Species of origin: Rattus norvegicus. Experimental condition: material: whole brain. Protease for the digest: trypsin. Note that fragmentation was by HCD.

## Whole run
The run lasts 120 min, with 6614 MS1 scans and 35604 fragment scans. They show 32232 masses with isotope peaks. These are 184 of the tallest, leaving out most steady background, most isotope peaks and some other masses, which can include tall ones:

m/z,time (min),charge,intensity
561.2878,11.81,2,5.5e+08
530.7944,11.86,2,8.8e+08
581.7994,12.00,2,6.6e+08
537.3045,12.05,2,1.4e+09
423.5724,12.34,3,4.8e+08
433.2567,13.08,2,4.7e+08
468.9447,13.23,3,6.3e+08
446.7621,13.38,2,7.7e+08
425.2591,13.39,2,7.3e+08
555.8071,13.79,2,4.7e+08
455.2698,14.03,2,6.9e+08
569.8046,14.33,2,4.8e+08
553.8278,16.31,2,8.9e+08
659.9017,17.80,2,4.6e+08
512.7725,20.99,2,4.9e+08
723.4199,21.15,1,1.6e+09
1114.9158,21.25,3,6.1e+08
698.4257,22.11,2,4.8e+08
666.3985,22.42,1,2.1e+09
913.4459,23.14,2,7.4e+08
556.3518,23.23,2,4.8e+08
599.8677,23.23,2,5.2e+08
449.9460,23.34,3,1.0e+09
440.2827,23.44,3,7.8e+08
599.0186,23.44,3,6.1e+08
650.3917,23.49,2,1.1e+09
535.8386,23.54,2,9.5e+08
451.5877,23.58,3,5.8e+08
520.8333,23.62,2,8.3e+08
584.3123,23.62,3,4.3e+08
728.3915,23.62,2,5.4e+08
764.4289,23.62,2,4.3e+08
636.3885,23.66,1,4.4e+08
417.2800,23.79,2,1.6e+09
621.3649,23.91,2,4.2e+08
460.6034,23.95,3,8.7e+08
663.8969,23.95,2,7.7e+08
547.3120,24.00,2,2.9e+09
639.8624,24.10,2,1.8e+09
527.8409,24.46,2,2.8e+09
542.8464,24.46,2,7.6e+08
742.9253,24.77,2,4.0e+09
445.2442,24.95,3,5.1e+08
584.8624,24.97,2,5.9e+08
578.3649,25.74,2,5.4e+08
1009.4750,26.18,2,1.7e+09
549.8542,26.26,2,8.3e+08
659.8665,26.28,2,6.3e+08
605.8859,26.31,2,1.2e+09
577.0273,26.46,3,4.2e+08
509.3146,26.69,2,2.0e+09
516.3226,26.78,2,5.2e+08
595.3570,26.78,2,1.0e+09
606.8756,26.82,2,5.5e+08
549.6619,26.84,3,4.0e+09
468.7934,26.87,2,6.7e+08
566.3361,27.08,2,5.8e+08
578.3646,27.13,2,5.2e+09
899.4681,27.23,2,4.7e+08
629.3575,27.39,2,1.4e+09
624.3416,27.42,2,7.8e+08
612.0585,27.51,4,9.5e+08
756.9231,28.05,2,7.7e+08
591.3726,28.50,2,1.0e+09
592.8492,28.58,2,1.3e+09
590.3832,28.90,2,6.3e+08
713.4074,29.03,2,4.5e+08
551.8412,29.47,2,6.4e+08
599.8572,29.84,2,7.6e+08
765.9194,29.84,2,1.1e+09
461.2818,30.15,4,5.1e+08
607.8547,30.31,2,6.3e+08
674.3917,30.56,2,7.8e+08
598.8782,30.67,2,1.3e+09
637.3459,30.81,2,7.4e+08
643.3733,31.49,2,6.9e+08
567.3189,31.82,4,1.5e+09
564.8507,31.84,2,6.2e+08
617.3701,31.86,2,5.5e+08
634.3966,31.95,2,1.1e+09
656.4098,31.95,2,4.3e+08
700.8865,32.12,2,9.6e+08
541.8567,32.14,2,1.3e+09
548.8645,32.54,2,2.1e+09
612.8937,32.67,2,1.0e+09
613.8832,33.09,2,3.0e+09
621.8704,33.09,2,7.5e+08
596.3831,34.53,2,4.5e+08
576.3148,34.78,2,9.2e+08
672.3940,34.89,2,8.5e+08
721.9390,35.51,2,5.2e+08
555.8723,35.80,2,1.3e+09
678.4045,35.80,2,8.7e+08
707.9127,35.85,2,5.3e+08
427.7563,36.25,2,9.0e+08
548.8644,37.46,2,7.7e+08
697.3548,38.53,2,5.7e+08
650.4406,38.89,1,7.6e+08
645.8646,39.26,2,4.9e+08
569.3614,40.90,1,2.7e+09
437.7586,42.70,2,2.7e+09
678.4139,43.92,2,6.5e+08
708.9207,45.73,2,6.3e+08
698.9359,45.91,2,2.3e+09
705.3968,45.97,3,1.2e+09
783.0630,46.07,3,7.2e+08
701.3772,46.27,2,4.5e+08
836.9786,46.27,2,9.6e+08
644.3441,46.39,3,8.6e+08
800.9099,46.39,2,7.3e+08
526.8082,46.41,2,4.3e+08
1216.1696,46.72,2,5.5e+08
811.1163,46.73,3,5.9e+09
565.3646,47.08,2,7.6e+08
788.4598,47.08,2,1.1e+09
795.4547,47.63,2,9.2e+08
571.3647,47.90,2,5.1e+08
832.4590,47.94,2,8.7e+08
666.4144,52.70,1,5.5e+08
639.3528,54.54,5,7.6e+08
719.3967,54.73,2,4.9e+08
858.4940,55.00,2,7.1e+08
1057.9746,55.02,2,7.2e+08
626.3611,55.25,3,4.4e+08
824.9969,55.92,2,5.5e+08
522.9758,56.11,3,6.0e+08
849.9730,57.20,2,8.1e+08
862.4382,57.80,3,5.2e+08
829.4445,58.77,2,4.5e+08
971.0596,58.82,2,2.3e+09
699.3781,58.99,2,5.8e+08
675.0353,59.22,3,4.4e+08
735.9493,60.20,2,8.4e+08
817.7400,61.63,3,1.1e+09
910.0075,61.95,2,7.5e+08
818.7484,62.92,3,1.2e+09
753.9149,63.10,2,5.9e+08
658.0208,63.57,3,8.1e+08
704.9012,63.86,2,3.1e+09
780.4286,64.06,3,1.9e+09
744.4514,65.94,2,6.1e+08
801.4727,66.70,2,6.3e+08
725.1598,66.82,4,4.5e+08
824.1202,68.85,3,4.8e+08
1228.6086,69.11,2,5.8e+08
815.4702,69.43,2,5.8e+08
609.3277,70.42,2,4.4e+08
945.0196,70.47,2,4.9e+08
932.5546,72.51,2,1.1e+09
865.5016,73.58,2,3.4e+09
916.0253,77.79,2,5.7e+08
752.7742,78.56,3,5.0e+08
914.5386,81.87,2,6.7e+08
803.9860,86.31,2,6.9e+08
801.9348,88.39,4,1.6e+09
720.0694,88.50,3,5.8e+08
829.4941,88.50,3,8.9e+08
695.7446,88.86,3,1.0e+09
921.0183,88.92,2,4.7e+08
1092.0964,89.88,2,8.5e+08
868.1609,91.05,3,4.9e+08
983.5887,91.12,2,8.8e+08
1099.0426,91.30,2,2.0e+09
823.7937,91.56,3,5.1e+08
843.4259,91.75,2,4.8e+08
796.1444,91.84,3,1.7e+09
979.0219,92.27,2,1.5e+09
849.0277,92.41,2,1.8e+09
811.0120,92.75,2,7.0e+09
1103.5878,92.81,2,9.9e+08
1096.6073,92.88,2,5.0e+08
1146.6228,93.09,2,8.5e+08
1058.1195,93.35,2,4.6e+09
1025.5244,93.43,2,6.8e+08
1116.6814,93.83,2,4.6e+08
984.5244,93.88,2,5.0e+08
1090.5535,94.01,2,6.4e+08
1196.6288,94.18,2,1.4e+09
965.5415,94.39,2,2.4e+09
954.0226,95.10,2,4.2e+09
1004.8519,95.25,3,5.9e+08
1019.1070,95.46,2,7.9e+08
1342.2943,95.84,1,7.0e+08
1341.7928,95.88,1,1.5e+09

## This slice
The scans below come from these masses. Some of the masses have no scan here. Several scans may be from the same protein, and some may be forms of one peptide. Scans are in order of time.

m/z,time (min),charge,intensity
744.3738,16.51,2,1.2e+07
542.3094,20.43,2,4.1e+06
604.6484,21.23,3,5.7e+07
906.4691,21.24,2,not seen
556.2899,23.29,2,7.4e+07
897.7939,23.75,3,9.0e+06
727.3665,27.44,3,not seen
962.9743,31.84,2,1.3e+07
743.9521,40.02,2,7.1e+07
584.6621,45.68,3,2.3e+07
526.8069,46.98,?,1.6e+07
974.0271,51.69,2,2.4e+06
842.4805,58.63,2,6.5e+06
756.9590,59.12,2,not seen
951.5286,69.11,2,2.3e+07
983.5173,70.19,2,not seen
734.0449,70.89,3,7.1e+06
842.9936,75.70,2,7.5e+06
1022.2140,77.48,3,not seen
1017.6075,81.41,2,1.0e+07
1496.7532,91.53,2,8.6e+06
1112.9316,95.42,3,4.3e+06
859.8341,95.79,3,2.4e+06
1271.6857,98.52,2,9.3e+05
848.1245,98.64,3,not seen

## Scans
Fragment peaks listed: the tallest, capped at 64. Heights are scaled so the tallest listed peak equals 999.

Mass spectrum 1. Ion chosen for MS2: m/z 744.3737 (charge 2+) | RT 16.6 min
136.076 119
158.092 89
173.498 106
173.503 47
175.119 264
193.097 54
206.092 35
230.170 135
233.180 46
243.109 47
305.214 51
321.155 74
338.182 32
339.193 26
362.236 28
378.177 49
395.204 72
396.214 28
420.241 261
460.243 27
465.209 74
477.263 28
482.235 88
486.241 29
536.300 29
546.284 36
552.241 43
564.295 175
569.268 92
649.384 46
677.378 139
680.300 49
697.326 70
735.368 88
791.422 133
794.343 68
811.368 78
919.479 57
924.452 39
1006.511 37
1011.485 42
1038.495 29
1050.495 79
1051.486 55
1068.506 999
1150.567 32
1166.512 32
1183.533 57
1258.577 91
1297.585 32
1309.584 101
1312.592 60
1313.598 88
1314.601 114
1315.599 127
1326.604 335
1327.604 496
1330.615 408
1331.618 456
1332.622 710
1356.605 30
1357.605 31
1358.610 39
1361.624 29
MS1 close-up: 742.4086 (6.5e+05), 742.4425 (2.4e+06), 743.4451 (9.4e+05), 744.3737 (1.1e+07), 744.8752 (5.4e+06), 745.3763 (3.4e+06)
Putative peptide: (+304.21)-DGSLNQSSGYR, 99%
Protein: Tyrosine-protein kinase Fyn (Fyn, Q62844)
Assigned peaks:
y1: 175.119
y2: 338.182
y3: 395.204
y4: 482.235
y5: 569.268
y6: 697.326
y7: 811.368
y8: 924.452
y9: 1011.485
y10: 1068.506
b1: 420.241
b2: 477.263
b3: 564.295
b4: 677.378
b5: 791.422
b6: 919.479
b7: 1006.511
b9: 1150.567
y1-NH3: 158.092
y2-NH3: 321.155
y3-NH3: 378.177
y4-NH3: 465.209
y5-NH3: 552.241
y6-NH3: 680.300
y7-NH3: 794.343
y10-H2O: 1050.495
y10-NH3: 1051.486
b3-H2O: 546.284
a3: 536.300
a4: 649.384
precursor-H2O^2: 735.368
internal NQ: 243.109
Y immonium: 136.076
cleaved tag: 305.214

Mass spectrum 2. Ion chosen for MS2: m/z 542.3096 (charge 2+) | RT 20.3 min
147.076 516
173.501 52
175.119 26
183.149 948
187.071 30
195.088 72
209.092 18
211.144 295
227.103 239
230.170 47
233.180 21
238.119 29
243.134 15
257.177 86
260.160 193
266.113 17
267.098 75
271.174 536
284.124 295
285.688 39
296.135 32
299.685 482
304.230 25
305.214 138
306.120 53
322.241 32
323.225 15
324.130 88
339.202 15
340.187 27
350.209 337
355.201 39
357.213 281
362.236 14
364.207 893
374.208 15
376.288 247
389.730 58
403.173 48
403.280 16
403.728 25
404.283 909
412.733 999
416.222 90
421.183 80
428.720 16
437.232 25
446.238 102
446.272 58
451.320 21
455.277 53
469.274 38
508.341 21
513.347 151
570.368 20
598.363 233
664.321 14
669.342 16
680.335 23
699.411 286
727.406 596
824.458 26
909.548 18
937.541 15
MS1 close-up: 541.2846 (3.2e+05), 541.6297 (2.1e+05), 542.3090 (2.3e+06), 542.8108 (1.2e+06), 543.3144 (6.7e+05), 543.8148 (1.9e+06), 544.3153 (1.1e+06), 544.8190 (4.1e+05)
Putative peptide: (+304.21)-VHGEPIQ, 85%; or anything else, 15%
Protein: Sad1 and UNC84 domain containing 1 (Sun1, A0A8I6A5F2)
Assigned peaks:
y1: 147.076
y2: 260.160
y3: 357.213
y6: 680.335
b1: 404.283
b3: 598.363
b4: 727.406
b4^2: 364.207
b5: 824.458
b5^2: 412.733
b6: 937.541
b6^2: 469.274
y2-NH3: 243.134
y3-H2O: 339.202
y3-NH3: 340.187
b4-H2O^2: 355.201
b5-H2O^2: 403.728
a1: 376.288
a2: 513.347
a3: 570.368
a4: 699.411
a6: 909.548
internal PI-CO: 183.149
internal GE: 187.071
internal HG: 195.088
internal EP-H2O: 209.092
internal PI: 211.144
internal EP: 227.103
internal GEP-H2O: 266.113
internal GEP: 284.124
internal HGE-H2O: 306.120
internal HGE: 324.130
internal HGEP: 421.183
cleaved tag: 305.214

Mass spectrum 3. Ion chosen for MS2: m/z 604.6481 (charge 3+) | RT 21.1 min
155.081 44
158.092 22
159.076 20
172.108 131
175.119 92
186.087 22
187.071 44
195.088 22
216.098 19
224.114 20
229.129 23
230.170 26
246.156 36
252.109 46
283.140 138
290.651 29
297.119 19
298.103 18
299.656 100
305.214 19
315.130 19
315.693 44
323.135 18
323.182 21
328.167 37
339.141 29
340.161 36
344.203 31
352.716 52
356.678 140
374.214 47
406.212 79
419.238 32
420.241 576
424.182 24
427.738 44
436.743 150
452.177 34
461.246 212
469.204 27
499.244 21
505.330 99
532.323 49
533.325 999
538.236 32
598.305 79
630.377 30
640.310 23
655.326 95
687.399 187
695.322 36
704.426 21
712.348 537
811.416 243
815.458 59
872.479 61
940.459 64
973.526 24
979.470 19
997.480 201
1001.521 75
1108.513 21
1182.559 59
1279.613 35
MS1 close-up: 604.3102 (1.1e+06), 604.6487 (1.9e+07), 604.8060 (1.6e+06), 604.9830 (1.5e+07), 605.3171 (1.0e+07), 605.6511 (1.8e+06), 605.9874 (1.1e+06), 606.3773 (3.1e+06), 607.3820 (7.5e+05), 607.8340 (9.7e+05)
Putative peptide: (+304.21)-DLPGQGEVGGHSQAR, 99%
Protein: Tankyrase 1 binding protein 1 (Tnks1bp1, D3ZF26)
Assigned peaks:
y1: 175.119
y2: 246.156
y3: 374.214
y4: 461.246
y5: 598.305
y5^2: 299.656
y6: 655.326
y6^2: 328.167
y7: 712.348
y7^2: 356.678
y8: 811.416
y8^2: 406.212
y9: 940.459
y10: 997.480
y10^2: 499.244
y12: 1182.559
y13: 1279.613
y13^2: 640.310
b1: 420.241
b2: 533.325
b3: 630.377
b4: 687.399
b5: 815.458
b6: 872.479
b7: 1001.521
y1-NH3: 158.092
y2-NH3: 229.129
y5-H2O^2: 290.651
y7-NH3: 695.322
y10-H2O: 979.470
y11-NH3: 1108.513
a2: 505.330
a7: 973.526
internal PG: 155.081
internal GE-CO: 159.076
internal GQ: 186.087
internal GE: 187.071
internal GH: 195.088
internal SQ: 216.098
internal GGH: 252.109
internal PGQ: 283.140
internal QGE-H2O: 297.119
internal QGE: 315.130
internal GGHS: 339.141
internal PGQG: 340.161
internal PGQGE: 469.204
cleaved tag: 305.214

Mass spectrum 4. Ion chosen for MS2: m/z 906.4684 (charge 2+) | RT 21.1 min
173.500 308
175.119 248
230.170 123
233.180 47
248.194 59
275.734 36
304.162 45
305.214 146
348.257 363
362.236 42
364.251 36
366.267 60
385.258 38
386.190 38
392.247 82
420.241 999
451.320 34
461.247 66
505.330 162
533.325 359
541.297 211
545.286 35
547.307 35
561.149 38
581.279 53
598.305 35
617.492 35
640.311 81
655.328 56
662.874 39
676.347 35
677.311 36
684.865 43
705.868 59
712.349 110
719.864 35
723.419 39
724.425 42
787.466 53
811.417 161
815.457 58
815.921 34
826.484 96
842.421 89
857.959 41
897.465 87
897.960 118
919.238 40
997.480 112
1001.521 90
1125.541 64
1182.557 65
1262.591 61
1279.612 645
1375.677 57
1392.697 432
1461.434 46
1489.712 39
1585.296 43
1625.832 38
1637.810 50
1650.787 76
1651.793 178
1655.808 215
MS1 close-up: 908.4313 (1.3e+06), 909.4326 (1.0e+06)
The same neutral mass as scan 3, at another charge and at about the same time. The peaks in common include scan 3's y5, y6, y7, y8, y10, y12, y13 and y13^2.
Putative peptide: (+304.21)-DLPGQGEVGGHSQAR, 99%
Protein: Tankyrase 1 binding protein 1 (Tnks1bp1, D3ZF26)
Assigned peaks:
y1: 175.119
y4: 461.247
y5: 598.305
y6: 655.328
y7: 712.349
y8: 811.417
y10: 997.480
y11: 1125.541
y12: 1182.557
y13: 1279.612
y13^2: 640.311
y14: 1392.697
b1: 420.241
b2: 533.325
b5: 815.457
b7: 1001.521
b11^2: 676.347
b12^2: 719.864
b14: 1637.810
y5-NH3: 581.279
y13-NH3: 1262.591
y14-NH3: 1375.677
a1: 392.247
a2: 505.330
a5: 787.466
precursor-H2O^2: 897.465
precursor-NH3^2: 897.960
cleaved tag: 305.214

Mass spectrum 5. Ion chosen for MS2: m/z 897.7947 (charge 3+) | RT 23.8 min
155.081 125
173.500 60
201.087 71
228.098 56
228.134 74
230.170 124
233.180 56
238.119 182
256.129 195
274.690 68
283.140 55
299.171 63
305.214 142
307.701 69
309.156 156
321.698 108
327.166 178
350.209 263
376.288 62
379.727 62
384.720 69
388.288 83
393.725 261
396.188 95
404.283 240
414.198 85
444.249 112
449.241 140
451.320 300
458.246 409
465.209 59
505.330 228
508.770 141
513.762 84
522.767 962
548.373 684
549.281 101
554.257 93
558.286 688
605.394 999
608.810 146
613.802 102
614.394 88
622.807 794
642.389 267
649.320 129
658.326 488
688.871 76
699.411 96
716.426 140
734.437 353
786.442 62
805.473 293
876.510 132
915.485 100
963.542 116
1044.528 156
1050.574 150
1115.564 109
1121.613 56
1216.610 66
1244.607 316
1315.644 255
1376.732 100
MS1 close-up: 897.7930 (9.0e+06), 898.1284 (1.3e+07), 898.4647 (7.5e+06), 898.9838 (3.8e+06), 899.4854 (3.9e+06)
Putative peptide: (+304.21)-VTHGSEEAEAPGTASSAAEGPK(+304.21), 99%
Protein: NudC domain containing 3 (Nudcd3, A0A8I6A4I4)
Assigned peaks:
y1: 451.320
y2: 548.373
y2^2: 274.690
y3: 605.394
y4: 734.437
y5: 805.473
y6: 876.510
y7: 963.542
y8: 1050.574
y9: 1121.613
y12: 1376.732
y12^2: 688.871
b1: 404.283
b2: 505.330
b3: 642.389
b3^2: 321.698
b4: 699.411
b4^2: 350.209
b5: 786.442
b5^2: 393.725
b6: 915.485
b6^2: 458.246
b7: 1044.528
b7^2: 522.767
b8: 1115.564
b8^2: 558.286
b9: 1244.607
b9^2: 622.807
b10: 1315.644
b10^2: 658.326
y4-H2O: 716.426
b5-H2O^2: 384.720
b6-H2O^2: 449.241
b7-H2O^2: 513.762
b8-H2O^2: 549.281
b9-H2O^2: 613.802
b10-H2O^2: 649.320
a1: 376.288
a3: 614.394
a9: 1216.610
internal PG: 155.081
internal EA: 201.087
internal PGT-H2O: 238.119
internal PGT: 256.129
internal APGT: 327.166
internal PGTAS: 414.198
cleaved tag: 305.214

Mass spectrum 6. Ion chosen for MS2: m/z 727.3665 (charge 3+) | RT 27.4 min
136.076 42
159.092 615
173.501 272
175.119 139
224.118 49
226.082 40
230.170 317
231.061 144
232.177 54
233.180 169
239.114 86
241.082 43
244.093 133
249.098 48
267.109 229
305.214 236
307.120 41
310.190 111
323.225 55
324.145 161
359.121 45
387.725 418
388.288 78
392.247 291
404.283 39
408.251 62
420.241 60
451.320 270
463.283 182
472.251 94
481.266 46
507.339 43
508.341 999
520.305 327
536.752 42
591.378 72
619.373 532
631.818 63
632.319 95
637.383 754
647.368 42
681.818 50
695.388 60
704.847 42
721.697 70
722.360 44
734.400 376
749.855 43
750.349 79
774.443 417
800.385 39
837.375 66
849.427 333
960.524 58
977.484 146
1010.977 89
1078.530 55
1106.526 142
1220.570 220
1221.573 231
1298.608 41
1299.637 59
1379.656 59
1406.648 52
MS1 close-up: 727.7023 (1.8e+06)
Putative peptide: (+304.21)-SAGVDDQENWHEGK(+304.21), 99%
Protein: Cytosol aminopeptidase (Lap3, Q68FS4)
Assigned peaks:
y1: 451.320
y2: 508.341
y3: 637.383
y4: 774.443
y4^2: 387.725
y5: 960.524
b1: 392.247
b2: 463.283
b3: 520.305
b4: 619.373
b5: 734.400
b6: 849.427
b7: 977.484
b8: 1106.526
b9: 1220.570
b10: 1406.648
y3-H2O^2: 310.190
y5-NH3^2: 472.251
a4: 591.378
a8: 1078.530
precursor-NH3^3: 721.697
internal DD: 231.061
internal HE-CO: 239.114
internal DQ: 244.093
internal HE-H2O: 249.098
internal HE: 267.109
internal WH: 324.145
internal DDQ: 359.121
W immonium: 159.092
cleaved tag: 305.214
b9 13C: 1221.573

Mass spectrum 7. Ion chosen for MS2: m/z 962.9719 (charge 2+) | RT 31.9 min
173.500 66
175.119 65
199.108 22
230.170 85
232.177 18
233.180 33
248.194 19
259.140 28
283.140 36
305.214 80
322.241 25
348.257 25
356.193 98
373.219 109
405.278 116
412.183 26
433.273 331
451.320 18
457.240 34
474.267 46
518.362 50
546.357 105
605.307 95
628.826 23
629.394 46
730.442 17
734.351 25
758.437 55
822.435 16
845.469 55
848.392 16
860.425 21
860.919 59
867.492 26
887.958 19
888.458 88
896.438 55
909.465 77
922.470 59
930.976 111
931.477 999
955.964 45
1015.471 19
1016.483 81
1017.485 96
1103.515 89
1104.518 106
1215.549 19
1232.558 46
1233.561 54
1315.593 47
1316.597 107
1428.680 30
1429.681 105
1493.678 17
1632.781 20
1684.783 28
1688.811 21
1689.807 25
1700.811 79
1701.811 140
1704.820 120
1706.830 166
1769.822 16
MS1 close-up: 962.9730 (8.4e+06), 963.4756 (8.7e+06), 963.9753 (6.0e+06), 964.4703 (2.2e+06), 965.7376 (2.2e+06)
Putative peptide: (+304.21)-QLM(+15.99)ESPANEMTPTR, 99%
Protein: Cytosol aminopeptidase (Lap3, Q68FS4)
Assigned peaks:
y1: 175.119
y3: 373.219
y4: 474.267
y5: 605.307
y6: 734.351
y7: 848.392
y9: 1016.483
y10: 1103.515
y11: 1232.558
b1: 433.273
b2: 546.357
b4: 822.435
b5: 909.465
y2-NH3: 259.140
y3-NH3: 356.193
y4-NH3: 457.240
y12-CH4SO: 1315.593
y13-CH4SO: 1428.680
b3-CH4SO: 629.394
b4-CH4SO: 758.437
b5-CH4SO: 845.469
a1: 405.278
a2: 518.362
precursor-CH4SO^2: 930.976
internal PAN: 283.140
internal PANE: 412.183
cleaved tag: 305.214
y9 13C: 1017.485
y10 13C: 1104.518
y11 13C: 1233.561

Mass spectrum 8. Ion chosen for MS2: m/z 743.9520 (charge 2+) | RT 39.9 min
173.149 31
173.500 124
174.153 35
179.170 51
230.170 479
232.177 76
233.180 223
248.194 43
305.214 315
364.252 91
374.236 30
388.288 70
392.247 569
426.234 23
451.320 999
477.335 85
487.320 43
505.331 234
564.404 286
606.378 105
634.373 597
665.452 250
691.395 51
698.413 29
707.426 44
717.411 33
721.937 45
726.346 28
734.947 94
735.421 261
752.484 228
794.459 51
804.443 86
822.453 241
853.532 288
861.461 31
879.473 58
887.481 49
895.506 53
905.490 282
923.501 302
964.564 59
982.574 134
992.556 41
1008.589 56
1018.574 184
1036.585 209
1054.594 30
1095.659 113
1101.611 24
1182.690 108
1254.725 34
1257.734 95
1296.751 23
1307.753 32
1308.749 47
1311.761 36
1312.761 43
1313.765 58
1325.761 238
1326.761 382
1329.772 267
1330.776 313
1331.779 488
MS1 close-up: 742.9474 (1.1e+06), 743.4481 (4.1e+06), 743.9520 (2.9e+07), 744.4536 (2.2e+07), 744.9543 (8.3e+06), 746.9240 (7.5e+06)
Putative peptide: (+304.21)-SLETSTIK(+304.21), 99%
Protein: RAS protein activator like 1 (Rasal1, D3ZHY9)
Assigned peaks:
y1: 451.320
y2: 564.404
y3: 665.452
y4: 752.484
y5: 853.532
y6: 982.574
y7: 1095.659
b1: 392.247
b2: 505.331
b3: 634.373
b4: 735.421
b5: 822.453
b6: 923.501
b7: 1036.585
y6-H2O: 964.564
b2-H2O: 487.320
b4-H2O: 717.411
b5-H2O: 804.443
b6-H2O: 905.490
b7-H2O: 1018.574
a1: 364.252
a2: 477.335
a3: 606.378
a4: 707.426
a5: 794.459
a6: 895.506
a7: 1008.589
precursor-H2O^2: 734.947
cleaved tag: 305.214

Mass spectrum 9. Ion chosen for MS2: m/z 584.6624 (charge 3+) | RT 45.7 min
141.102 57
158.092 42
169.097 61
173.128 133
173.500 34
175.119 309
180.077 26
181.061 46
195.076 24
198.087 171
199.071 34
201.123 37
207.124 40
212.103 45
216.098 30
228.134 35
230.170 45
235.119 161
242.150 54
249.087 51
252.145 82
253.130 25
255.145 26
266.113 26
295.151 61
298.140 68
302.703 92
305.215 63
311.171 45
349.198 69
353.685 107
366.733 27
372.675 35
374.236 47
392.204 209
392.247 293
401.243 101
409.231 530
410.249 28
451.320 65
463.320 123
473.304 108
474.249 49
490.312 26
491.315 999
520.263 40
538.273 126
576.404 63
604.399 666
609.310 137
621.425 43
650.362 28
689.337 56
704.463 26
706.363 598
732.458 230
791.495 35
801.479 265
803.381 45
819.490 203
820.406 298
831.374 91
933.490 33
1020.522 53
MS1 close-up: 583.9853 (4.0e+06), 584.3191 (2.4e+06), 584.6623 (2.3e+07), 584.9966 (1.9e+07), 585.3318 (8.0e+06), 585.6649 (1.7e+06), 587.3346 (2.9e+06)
Putative peptide: (+304.21)-SVLQSINPAEPHR, 99%
Protein: Semaphorin-7A (Sema7a, A6J4Y5)
Assigned peaks:
y1: 175.119
y3: 409.231
y4: 538.273
y5: 609.310
y6: 706.363
y6^2: 353.685
y7: 820.406
y8: 933.490
y9: 1020.522
b1: 392.247
b2: 491.315
b3: 604.399
b4: 732.458
b5: 819.490
y1-NH3: 158.092
y2-NH3: 295.151
y3-NH3: 392.204
y4-H2O: 520.263
y6-NH3: 689.337
y7-NH3: 803.381
b2-H2O: 473.304
b5-H2O: 801.479
a2: 463.320
a3: 576.404
a4: 704.463
a5: 791.495
internal PA-CO: 141.102
internal PA: 169.097
internal SI-CO: 173.128
internal QS-H2O: 198.087
internal SI: 201.123
internal PH-CO: 207.124
internal NP: 212.103
internal QS: 216.098
internal IN: 228.134
internal PH: 235.119
internal LQ: 242.150
internal PAE: 298.140
cleaved tag: 305.215

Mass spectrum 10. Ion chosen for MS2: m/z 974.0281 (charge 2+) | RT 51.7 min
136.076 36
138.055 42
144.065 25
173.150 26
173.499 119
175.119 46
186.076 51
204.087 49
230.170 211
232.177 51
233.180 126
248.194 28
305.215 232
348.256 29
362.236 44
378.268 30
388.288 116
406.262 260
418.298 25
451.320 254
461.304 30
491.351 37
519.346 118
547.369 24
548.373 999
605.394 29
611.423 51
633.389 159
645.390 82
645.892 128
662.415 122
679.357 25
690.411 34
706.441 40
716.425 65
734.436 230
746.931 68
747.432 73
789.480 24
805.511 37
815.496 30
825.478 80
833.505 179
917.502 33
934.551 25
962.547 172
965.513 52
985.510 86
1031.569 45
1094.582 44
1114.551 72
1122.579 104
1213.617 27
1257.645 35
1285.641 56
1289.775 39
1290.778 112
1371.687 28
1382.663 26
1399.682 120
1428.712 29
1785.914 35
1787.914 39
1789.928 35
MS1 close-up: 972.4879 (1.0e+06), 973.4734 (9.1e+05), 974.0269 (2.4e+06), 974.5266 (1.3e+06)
Putative peptide: (+304.21)-TLNTVEC(+57.02)YNPK(+304.21), 99%
Protein: Kelch-like family member 1 (Klhl1, D4A9J8)
Assigned peaks:
y1: 451.320
y2: 548.373
y3: 662.415
y4: 825.478
y5: 985.510
y6: 1114.551
y7: 1213.617
y9: 1428.712
b1: 406.262
b2: 519.346
b3: 633.389
b4: 734.436
b5: 833.505
b6: 962.547
b7: 1122.579
b8: 1285.641
b9: 1399.682
y3-NH3: 645.390
b4-H2O: 716.425
b5-H2O: 815.496
b9-NH3: 1382.663
a1: 378.268
a2: 491.351
a3: 605.394
a4: 706.441
a5: 805.511
a6: 934.551
a7: 1094.582
a8: 1257.645
a9: 1371.687
precursor-NH3^2: 965.513
Y immonium: 136.076
cleaved tag: 305.215

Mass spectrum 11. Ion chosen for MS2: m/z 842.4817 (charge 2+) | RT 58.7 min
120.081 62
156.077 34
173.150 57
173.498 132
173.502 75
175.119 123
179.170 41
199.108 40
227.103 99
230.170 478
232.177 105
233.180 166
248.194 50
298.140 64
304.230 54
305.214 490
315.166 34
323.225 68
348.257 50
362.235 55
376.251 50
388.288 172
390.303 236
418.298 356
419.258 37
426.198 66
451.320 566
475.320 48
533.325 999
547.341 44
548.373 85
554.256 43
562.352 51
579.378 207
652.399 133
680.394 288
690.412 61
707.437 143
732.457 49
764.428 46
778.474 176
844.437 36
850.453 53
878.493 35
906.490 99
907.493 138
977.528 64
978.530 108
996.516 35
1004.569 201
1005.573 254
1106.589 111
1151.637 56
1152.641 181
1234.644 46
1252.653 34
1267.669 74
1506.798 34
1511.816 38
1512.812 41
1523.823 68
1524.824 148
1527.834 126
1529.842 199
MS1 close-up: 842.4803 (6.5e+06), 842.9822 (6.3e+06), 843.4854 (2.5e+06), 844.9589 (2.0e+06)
Putative peptide: (+304.21)-LDFPEAQQK(+304.21), 99%
Protein: Zinc finger protein 638 (Zfp638, A0ABK0LYF2)
Assigned peaks:
y1: 451.320
y2: 579.378
y3: 707.437
y4: 778.474
y6: 1004.569
y7: 1151.637
b1: 418.298
b2: 533.325
b3: 680.394
b5: 906.490
b6: 977.528
y2-NH3: 562.352
y3-NH3: 690.412
a1: 390.303
a3: 652.399
a5: 878.493
internal PE-CO: 199.108
internal PE: 227.103
internal PEA: 298.140
internal PEAQ: 426.198
internal PEAQQ: 554.256
F immonium: 120.081
cleaved tag: 305.214
y6 13C: 1005.573

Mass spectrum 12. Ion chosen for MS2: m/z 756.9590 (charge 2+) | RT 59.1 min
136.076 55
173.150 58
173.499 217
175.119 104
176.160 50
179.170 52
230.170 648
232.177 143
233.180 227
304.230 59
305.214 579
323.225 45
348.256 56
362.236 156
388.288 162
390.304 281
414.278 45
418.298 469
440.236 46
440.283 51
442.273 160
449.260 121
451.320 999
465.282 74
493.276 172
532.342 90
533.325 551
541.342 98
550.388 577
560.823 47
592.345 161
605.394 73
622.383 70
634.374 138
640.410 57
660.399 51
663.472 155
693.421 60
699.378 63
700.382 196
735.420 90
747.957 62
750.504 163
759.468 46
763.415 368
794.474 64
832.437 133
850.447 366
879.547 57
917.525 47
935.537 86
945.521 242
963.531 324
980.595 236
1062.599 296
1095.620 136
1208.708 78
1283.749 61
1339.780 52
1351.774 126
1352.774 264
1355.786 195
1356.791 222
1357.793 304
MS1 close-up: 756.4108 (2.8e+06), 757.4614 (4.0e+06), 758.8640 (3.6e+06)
Putative peptide: (+304.21)-LDTESLVK(+304.21), 99%
Protein: Huntingtin (Htt, P51111)
Assigned peaks:
y1: 451.320
y2: 550.388
y3: 663.472
y4: 750.504
y5: 879.547
y6: 980.595
y7: 1095.620
b1: 418.298
b2: 533.325
b3: 634.374
b4: 763.415
b5: 850.447
b6: 963.531
b7: 1062.599
b5-H2O: 832.437
b6-H2O: 945.521
a1: 390.304
a4: 735.420
a6: 935.537
precursor-H2O^2: 747.957
cleaved tag: 305.214

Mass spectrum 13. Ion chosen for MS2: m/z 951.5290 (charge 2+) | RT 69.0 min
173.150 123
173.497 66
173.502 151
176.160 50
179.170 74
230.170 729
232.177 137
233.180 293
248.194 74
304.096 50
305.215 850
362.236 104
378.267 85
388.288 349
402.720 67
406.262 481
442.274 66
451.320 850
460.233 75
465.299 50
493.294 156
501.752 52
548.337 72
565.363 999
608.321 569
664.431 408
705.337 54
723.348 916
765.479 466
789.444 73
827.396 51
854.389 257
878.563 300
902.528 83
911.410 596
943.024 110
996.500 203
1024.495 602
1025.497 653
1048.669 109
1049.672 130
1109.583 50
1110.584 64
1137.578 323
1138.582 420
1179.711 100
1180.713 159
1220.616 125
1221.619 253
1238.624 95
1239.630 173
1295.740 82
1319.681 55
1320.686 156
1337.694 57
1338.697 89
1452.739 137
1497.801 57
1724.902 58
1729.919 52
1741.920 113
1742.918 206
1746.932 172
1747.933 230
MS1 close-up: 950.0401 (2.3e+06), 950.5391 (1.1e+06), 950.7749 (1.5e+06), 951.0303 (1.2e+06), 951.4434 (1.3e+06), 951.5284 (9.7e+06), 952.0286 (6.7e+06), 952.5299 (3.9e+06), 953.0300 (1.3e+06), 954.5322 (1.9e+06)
Putative peptide: (+304.21)-TSDDMGLLTVNK(+304.21), 99%
Protein: Bifunctional epoxide hydrolase 2 (Ephx2, P80299)
Assigned peaks:
y1: 451.320
y2: 565.363
y3: 664.431
y4: 765.479
y5: 878.563
y7: 1048.669
y8: 1179.711
b1: 406.262
b2: 493.294
b3: 608.321
b4: 723.348
b5: 854.389
b6: 911.410
b7: 1024.495
b8: 1137.578
b9: 1238.624
b10: 1337.694
y2-NH3: 548.337
b4-H2O: 705.337
b9-H2O: 1220.616
b10-H2O: 1319.681
a1: 378.267
a2: 465.299
a7: 996.500
a8: 1109.583
precursor-NH3^2: 943.024
internal DMG: 304.096
cleaved tag: 305.215
b7 13C: 1025.497
y7 13C: 1049.672
a8 13C: 1110.584
b8 13C: 1138.582
b10 13C: 1338.697

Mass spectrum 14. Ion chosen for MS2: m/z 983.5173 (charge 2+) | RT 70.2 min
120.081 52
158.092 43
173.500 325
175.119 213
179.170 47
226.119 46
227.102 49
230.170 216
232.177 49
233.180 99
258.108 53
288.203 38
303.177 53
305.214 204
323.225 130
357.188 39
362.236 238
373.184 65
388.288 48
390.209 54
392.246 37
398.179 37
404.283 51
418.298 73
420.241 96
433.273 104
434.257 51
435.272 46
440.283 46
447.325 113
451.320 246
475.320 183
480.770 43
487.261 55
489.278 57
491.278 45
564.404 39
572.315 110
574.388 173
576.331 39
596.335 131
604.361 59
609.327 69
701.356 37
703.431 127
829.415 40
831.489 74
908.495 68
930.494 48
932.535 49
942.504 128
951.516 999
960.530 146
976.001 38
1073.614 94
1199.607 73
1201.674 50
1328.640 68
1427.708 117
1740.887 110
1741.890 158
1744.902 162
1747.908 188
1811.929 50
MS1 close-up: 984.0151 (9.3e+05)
Putative peptide: (+304.21)-GIVEQEIQEM(+15.99)VSQR, 99%
Protein: Huntingtin (Htt, P51111)
Assigned peaks:
y1: 175.119
y2: 303.177
y3: 390.209
y4: 489.278
b1: 362.236
b2: 475.320
b3: 574.388
b4: 703.431
b5: 831.489
b6: 960.530
b7: 1073.614
b8: 1201.674
y1-NH3: 158.092
y3-NH3: 373.184
y5-CH4SO: 572.315
y6-CH4SO: 701.356
y7-CH4SO: 829.415
y8-CH4SO: 942.504
y10-CH4SO: 1199.607
y11-CH4SO: 1328.640
y12-CH4SO: 1427.708
a2: 447.325
a6: 932.535
precursor-CH4SO^2: 951.516
cleaved tag: 305.214

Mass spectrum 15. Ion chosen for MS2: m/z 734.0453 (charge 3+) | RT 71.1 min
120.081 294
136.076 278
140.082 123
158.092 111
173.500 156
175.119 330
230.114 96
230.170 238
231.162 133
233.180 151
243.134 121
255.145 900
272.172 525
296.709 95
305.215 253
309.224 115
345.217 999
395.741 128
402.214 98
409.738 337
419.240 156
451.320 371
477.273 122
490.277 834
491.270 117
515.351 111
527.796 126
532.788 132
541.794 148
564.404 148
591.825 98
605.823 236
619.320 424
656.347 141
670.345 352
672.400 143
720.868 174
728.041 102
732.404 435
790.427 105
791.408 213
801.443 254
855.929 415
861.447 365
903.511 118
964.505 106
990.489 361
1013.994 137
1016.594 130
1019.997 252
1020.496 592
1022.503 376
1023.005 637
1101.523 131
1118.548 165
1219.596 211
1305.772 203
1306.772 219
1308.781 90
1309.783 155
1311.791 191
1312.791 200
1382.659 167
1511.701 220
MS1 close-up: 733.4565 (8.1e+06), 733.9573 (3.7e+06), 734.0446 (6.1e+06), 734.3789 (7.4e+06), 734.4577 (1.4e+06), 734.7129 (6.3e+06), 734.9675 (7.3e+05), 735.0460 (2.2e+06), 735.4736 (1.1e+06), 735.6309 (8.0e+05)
Putative peptide: (+304.21)-RLDEYTQEEIEAFPR, 99%
Protein: Large ribosomal subunit protein uL13m (Mrpl13, F7FDQ1)
Assigned peaks:
y1: 175.119
y2: 272.172
y3: 419.240
y4: 490.277
y5: 619.320
y6: 732.404
y7: 861.447
y8: 990.489
y9: 1118.548
y10: 1219.596
y11: 1382.659
y12: 1511.701
b1^2: 231.162
b3^2: 345.217
b4^2: 409.738
b5^2: 491.270
b6^2: 541.794
b7^2: 605.823
b8^2: 670.345
b10^2: 791.408
b11^2: 855.929
y1-NH3: 158.092
y2-NH3: 255.145
y3-NH3: 402.214
y9-NH3: 1101.523
b3-NH3: 672.400
b4-NH3: 801.443
b5-NH3: 964.505
b6-H2O^2: 532.788
precursor-H2O^3: 728.041
internal TQ: 230.114
internal EI: 243.134
F immonium: 120.081
Y immonium: 136.076
cleaved tag: 305.215

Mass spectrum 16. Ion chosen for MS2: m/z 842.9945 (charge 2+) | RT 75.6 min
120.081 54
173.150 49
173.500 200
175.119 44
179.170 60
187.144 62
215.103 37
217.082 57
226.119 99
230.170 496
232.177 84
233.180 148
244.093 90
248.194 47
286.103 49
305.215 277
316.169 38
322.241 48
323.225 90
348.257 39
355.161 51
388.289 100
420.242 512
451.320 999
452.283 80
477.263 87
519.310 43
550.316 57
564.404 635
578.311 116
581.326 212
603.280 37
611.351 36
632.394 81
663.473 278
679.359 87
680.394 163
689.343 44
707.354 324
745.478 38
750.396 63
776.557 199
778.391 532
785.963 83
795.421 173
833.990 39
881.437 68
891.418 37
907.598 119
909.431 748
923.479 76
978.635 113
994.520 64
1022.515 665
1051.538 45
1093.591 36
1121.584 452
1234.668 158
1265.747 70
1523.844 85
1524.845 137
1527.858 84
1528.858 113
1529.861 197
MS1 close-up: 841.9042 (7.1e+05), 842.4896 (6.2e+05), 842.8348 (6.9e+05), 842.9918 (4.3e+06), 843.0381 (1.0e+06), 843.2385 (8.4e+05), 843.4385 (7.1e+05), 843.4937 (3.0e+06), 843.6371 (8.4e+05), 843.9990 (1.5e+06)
Putative peptide: (+304.21)-DGTEAMLVLK(+304.21), 99%
Protein: GPI-anchor transamidase component PIGU (Pigu, Q8CHJ1)
Assigned peaks:
y1: 451.320
y2: 564.404
y3: 663.473
y4: 776.557
y5: 907.598
y6: 978.635
y9: 1265.747
b1: 420.242
b2: 477.263
b3: 578.311
b4: 707.354
b5: 778.391
b6: 909.431
b7: 1022.515
b8: 1121.584
b9: 1234.668
b4-H2O: 689.343
b6-H2O: 891.418
a3: 550.316
a4: 679.359
a5: 750.396
a6: 881.437
a7: 994.520
a8: 1093.591
precursor-H2O^2: 833.990
internal AML: 316.169
cleaved tag: 305.215

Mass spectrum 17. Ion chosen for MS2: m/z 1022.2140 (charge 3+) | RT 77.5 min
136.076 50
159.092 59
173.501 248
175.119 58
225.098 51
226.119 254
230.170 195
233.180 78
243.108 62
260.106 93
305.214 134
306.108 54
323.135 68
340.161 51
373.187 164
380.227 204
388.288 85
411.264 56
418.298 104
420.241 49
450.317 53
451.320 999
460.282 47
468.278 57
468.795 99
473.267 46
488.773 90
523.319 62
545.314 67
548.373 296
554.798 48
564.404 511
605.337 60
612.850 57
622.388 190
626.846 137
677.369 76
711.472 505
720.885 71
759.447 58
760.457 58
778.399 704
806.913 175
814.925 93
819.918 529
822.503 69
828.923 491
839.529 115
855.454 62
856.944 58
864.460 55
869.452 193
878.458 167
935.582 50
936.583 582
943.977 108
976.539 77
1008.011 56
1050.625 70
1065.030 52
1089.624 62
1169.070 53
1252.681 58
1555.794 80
Putative peptide: (+304.21)-IRGESELYTSDTVMQNPQFIK(+304.21), 99%
Protein: Semaphorin-7A (Sema7a, A6J4Y5)
Assigned peaks:
y1: 451.320
y2: 564.404
y3: 711.472
y4: 839.529
y5: 936.583
y5^2: 468.795
y6: 1050.625
b1: 418.298
b4: 760.457
b6: 976.539
b6^2: 488.773
b7: 1089.624
b7^2: 545.314
b8: 1252.681
b8^2: 626.846
b9^2: 677.369
b10^2: 720.885
b11: 1555.794
b11^2: 778.399
b12^2: 828.923
b13^2: 878.458
b14^2: 943.977
b15^2: 1008.011
b16^2: 1065.030
y4-NH3: 822.503
y5-NH3^2: 460.282
b12-H2O^2: 819.918
b13-H2O^2: 869.452
b18-NH3^2: 1169.070
internal PQ: 226.119
internal QN: 243.108
internal MQ: 260.106
internal QNP: 340.161
internal PQF: 373.187
Y immonium: 136.076
cleaved tag: 305.214

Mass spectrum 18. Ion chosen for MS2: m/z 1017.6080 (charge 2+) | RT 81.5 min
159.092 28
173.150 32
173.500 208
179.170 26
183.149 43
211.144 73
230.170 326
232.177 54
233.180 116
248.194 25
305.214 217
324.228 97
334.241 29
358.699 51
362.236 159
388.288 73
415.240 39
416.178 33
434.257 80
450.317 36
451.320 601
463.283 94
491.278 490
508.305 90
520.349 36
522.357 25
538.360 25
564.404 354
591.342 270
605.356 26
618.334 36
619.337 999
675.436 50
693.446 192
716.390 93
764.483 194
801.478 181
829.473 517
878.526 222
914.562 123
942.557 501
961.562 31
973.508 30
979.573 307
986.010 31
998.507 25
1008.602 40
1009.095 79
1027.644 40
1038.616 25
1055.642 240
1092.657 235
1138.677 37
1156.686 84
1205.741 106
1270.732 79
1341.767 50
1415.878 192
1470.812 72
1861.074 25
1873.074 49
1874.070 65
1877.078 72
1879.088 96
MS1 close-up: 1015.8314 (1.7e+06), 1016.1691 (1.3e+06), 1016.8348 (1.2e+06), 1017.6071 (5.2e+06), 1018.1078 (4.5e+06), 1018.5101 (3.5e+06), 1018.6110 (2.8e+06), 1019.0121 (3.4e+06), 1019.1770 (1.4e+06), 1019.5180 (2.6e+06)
Putative peptide: (+304.21)-GEQPLLLTNAELK(+304.21), 99%
Protein: Solute carrier family 22 member 23 (Slc22a23, Q9QZG1)
Assigned peaks:
y1: 451.320
y2: 564.404
y3: 693.446
y4: 764.483
y5: 878.526
y6: 979.573
y7: 1092.657
y8: 1205.741
y10: 1415.878
b1: 362.236
b2: 491.278
b3: 619.337
b4: 716.390
b5: 829.473
b6: 942.557
b7: 1055.642
b8: 1156.686
b9: 1270.732
b10: 1341.767
b11: 1470.812
y3-H2O: 675.436
y6-H2O: 961.562
b7-NH3: 1038.616
b8-H2O: 1138.677
a1: 334.241
a2: 463.283
a3: 591.342
a5: 801.478
a6: 914.562
a7: 1027.644
precursor-H2O^2: 1008.602
precursor-NH3^2: 1009.095
internal PL-CO: 183.149
internal PL: 211.144
internal PLL: 324.228
internal TNAE: 416.178
internal PLLLT: 538.360
cleaved tag: 305.214

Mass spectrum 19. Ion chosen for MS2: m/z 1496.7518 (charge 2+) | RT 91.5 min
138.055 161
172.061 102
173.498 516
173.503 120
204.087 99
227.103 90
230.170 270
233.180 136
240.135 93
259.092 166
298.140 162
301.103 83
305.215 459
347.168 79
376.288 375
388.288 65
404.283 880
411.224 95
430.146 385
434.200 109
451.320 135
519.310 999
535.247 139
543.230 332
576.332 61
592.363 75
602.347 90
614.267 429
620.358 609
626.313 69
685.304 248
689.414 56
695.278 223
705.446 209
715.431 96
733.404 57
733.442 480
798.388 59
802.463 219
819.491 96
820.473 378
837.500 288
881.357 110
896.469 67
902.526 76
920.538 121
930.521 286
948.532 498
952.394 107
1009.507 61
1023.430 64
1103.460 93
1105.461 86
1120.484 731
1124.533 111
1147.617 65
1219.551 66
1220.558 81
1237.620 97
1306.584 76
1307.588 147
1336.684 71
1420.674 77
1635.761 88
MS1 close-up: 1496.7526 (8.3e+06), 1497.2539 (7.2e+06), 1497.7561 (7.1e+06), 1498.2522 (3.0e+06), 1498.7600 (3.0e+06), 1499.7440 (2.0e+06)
Putative peptide: (+304.21)-VDTLSQPEALSQISVPAAWC(+57.02)TSGRD, 99%
Protein: N-terminal EF-hand calcium-binding protein 2 (Necab2, F1LQY6)
Assigned peaks:
y3: 347.168
y4: 434.200
y5: 535.247
y6: 695.278
y7: 881.357
y8: 952.394
y9: 1023.430
y10: 1120.484
y11: 1219.551
y12: 1306.584
b1: 404.283
b2: 519.310
b3: 620.358
b4: 733.442
b5: 820.473
b6: 948.532
y10-NH3: 1103.460
b3-H2O: 602.347
b4-H2O: 715.431
b5-H2O: 802.463
b6-H2O: 930.521
a1: 376.288
a3: 592.363
a4: 705.446
a6: 920.538
internal PE: 227.103
internal PAA: 240.135
internal PEA: 298.140
internal PEAL: 411.224
internal PEALSQ: 626.313
cleaved tag: 305.215
y11 13C: 1220.558

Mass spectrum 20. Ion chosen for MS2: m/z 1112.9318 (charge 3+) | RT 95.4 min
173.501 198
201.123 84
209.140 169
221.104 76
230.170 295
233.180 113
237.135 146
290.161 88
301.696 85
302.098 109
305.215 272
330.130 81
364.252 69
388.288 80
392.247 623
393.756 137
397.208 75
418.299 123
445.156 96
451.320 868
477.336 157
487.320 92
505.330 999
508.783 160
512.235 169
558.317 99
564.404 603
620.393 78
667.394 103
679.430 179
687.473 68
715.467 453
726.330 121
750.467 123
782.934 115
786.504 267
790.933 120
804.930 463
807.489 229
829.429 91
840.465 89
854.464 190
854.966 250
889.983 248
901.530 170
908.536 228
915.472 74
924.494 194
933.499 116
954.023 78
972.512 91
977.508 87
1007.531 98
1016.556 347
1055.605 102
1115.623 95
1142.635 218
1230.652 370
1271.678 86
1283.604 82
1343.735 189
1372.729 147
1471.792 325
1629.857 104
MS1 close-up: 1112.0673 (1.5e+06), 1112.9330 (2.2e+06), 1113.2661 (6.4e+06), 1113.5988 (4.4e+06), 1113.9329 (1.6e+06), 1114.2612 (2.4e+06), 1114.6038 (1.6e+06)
Putative peptide: (+304.21)-SLPLADDVDLQHVASVTESFTGADLK(+304.21), 99%
Protein: Peroxisomal ATPase PEX1 (Pex1, D3ZZB2)
Assigned peaks:
y1: 451.320
y2: 564.404
y3: 679.430
y4: 750.467
y5: 807.489
y6: 908.536
y7: 1055.605
y8: 1142.635
y9: 1271.678
y10: 1372.729
y13: 1629.857
b1: 392.247
b2: 505.330
b4: 715.467
b5: 786.504
b6: 901.530
b7: 1016.556
b8: 1115.623
b9: 1230.652
b10: 1343.735
b11: 1471.792
b12^2: 804.930
b13^2: 854.464
b14^2: 889.983
b15^2: 933.499
b2-H2O: 487.320
b15-H2O^2: 924.494
a1: 364.252
a2: 477.336
a4: 687.473
internal VT: 201.123
internal HV-CO: 209.140
internal HV: 237.135
internal ADD: 302.098
internal DDV: 330.130
internal PLAD: 397.208
internal DDVD: 445.156
internal PLADD: 512.235
cleaved tag: 305.215
b13^2 13C: 854.966

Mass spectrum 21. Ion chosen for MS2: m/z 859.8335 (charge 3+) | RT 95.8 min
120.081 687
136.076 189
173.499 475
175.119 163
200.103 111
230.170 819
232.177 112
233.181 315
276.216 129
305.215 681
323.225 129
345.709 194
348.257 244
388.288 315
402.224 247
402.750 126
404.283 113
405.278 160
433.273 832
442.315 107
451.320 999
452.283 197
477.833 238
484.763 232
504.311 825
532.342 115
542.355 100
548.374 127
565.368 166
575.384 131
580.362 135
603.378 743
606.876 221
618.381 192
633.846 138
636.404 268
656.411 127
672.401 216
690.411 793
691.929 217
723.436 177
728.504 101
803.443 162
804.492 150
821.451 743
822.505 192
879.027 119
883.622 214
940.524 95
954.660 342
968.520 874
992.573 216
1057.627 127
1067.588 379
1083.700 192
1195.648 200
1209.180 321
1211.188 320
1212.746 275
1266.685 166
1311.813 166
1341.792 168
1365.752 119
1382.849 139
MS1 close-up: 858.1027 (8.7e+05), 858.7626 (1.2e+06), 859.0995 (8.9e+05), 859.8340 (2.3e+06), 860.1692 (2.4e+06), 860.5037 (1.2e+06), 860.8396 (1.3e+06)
Putative peptide: (+304.21)-QAVSMFVQAVEEAK(+304.21)K(+304.21), 99%
Protein: Alpha-aminoadipic semialdehyde dehydrogenase (Aldh7a1, Q64057)
Assigned peaks:
y1: 451.320
y2: 883.622
y2^2: 442.315
y3: 954.660
y3^2: 477.833
y4: 1083.700
y4^2: 542.355
y5: 1212.746
y5^2: 606.876
y6: 1311.813
y6^2: 656.411
y7: 1382.849
y7^2: 691.929
y10^2: 879.027
b1: 433.273
b2: 504.311
b3: 603.378
b4: 690.411
b5: 821.451
b6: 968.520
b7: 1067.588
b8: 1195.648
b9: 1266.685
b10: 1365.752
b4-H2O: 672.401
b5-H2O: 803.443
a1: 405.278
a3: 575.384
a6: 940.524
internal QA: 200.103
F immonium: 120.081
cleaved tag: 305.215

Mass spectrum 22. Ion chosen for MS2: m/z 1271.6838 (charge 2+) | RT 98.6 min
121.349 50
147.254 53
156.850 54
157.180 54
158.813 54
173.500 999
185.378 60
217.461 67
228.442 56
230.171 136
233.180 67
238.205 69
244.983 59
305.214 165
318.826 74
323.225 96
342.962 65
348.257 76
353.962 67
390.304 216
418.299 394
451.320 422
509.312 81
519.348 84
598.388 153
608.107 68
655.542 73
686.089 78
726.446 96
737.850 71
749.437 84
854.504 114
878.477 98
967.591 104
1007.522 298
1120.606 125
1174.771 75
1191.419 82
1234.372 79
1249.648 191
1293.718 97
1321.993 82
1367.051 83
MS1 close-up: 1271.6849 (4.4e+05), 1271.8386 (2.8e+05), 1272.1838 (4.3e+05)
Putative peptide: (+304.21)-ITTEEEIEYYIQQFK(+304.21), 99%
Protein: Bifunctional epoxide hydrolase 2 (Ephx2, P80299)
Assigned peaks:
y1: 451.320
y2: 598.388
y3: 726.446
y4: 854.504
y5: 967.591
y7: 1293.718
b1: 418.299
b2: 519.348
b4: 749.437
b5: 878.477
b6: 1007.522
b7: 1120.606
b8: 1249.648
a1: 390.304
cleaved tag: 305.214

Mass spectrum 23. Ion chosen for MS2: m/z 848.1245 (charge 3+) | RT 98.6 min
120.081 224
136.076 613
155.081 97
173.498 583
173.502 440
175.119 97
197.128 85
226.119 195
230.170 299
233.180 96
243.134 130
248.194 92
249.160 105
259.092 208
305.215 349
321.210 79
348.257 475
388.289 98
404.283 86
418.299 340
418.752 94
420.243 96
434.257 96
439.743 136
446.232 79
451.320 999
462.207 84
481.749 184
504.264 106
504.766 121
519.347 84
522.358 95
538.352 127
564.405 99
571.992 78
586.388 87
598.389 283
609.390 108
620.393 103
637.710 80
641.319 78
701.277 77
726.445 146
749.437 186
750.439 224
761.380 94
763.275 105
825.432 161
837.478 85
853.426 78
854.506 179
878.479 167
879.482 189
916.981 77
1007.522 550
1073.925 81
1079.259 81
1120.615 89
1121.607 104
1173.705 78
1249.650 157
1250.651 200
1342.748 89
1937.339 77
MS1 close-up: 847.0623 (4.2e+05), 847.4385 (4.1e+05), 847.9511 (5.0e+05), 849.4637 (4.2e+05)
The same neutral mass as scan 22, in a different charge state and at about the same time. Recurring here: that scan's b5, b6, b7, b8, y1, y2, y3 and y4.
Putative peptide: (+304.21)-ITTEEEIEYYIQQFK(+304.21), 99%
Protein: Bifunctional epoxide hydrolase 2 (Ephx2, P80299)
Assigned peaks:
y1: 451.320
y2: 598.389
y3: 726.445
y4: 854.506
b1: 418.299
b2: 519.347
b3: 620.393
b4: 749.437
b5: 878.479
b6: 1007.522
b7: 1120.615
b8: 1249.650
y4-NH3: 837.478
F immonium: 120.081
Y immonium: 136.076
cleaved tag: 305.215
b8 13C: 1250.651

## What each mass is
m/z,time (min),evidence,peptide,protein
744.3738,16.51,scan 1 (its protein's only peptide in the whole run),(+304.21)-DGSLNQSSGYR,Fyn (rests on one peptide)
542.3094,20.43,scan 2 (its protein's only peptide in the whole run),(+304.21)-VHGEPIQ,Sun1 (rests on one peptide)
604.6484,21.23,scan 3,(+304.21)-DLPGQGEVGGHSQAR,Tnks1bp1
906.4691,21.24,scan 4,(+304.21)-DLPGQGEVGGHSQAR,Tnks1bp1
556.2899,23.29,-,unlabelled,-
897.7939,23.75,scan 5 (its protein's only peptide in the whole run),(+304.21)-VTHGSEEAEAPGTASSAAEGPK(+304.21),Nudcd3 (rests on one peptide)
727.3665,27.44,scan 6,(+304.21)-SAGVDDQENWHEGK(+304.21),Lap3
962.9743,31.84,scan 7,(+304.21)-QLM(+15.99)ESPANEMTPTR,Lap3
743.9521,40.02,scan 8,(+304.21)-SLETSTIK(+304.21),Rasal1
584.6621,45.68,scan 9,(+304.21)-SVLQSINPAEPHR,Sema7a
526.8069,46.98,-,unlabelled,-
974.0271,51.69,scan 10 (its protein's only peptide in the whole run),(+304.21)-TLNTVEC(+57.02)YNPK(+304.21),Klhl1 (rests on one peptide)
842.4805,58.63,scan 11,(+304.21)-LDFPEAQQK(+304.21),Zfp638
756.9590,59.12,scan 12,(+304.21)-LDTESLVK(+304.21),Htt
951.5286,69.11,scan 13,(+304.21)-TSDDMGLLTVNK(+304.21),Ephx2
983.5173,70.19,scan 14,(+304.21)-GIVEQEIQEM(+15.99)VSQR,Htt
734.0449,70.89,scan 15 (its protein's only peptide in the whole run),(+304.21)-RLDEYTQEEIEAFPR,Mrpl13 (rests on one peptide)
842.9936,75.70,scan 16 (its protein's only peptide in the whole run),(+304.21)-DGTEAMLVLK(+304.21),Pigu (rests on one peptide)
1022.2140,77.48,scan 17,(+304.21)-IRGESELYTSDTVMQNPQFIK(+304.21),Sema7a
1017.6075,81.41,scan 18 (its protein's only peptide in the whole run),(+304.21)-GEQPLLLTNAELK(+304.21),Slc22a23 (rests on one peptide)
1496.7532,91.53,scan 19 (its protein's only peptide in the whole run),(+304.21)-VDTLSQPEALSQISVPAAWC(+57.02)TSGRD,Necab2 (rests on one peptide)
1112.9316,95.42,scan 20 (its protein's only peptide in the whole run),(+304.21)-SLPLADDVDLQHVASVTESFTGADLK(+304.21),Pex1 (rests on one peptide)
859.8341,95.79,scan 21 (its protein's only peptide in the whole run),(+304.21)-QAVSMFVQAVEEAK(+304.21)K(+304.21),Aldh7a1 (rests on one peptide)
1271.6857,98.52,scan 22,(+304.21)-ITTEEEIEYYIQQFK(+304.21),Ephx2
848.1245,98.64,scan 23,(+304.21)-ITTEEEIEYYIQQFK(+304.21),Ephx2

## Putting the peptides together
- Scans 6 and 7: 2 peptides of Cytosol aminopeptidase (Lap3, Q68FS4). These scans cover residues 105-118 and 201-214 of its 519 residues.
- Scans 9 and 17: 2 peptides of Semaphorin-7A (Sema7a, A6J4Y5). These scans cover residues 204-224 and 527-539 of its 666 residues.
- Scans 12 and 14: 2 peptides of Huntingtin (Htt, P51111). These scans cover residues 2520-2533 and 2862-2869 of its 3110 residues.
- Scans 13, 22 and 23: 2 peptides of Bifunctional epoxide hydrolase 2 (Ephx2, P80299). These scans cover residues 409-420 and 440-454 of its 554 residues.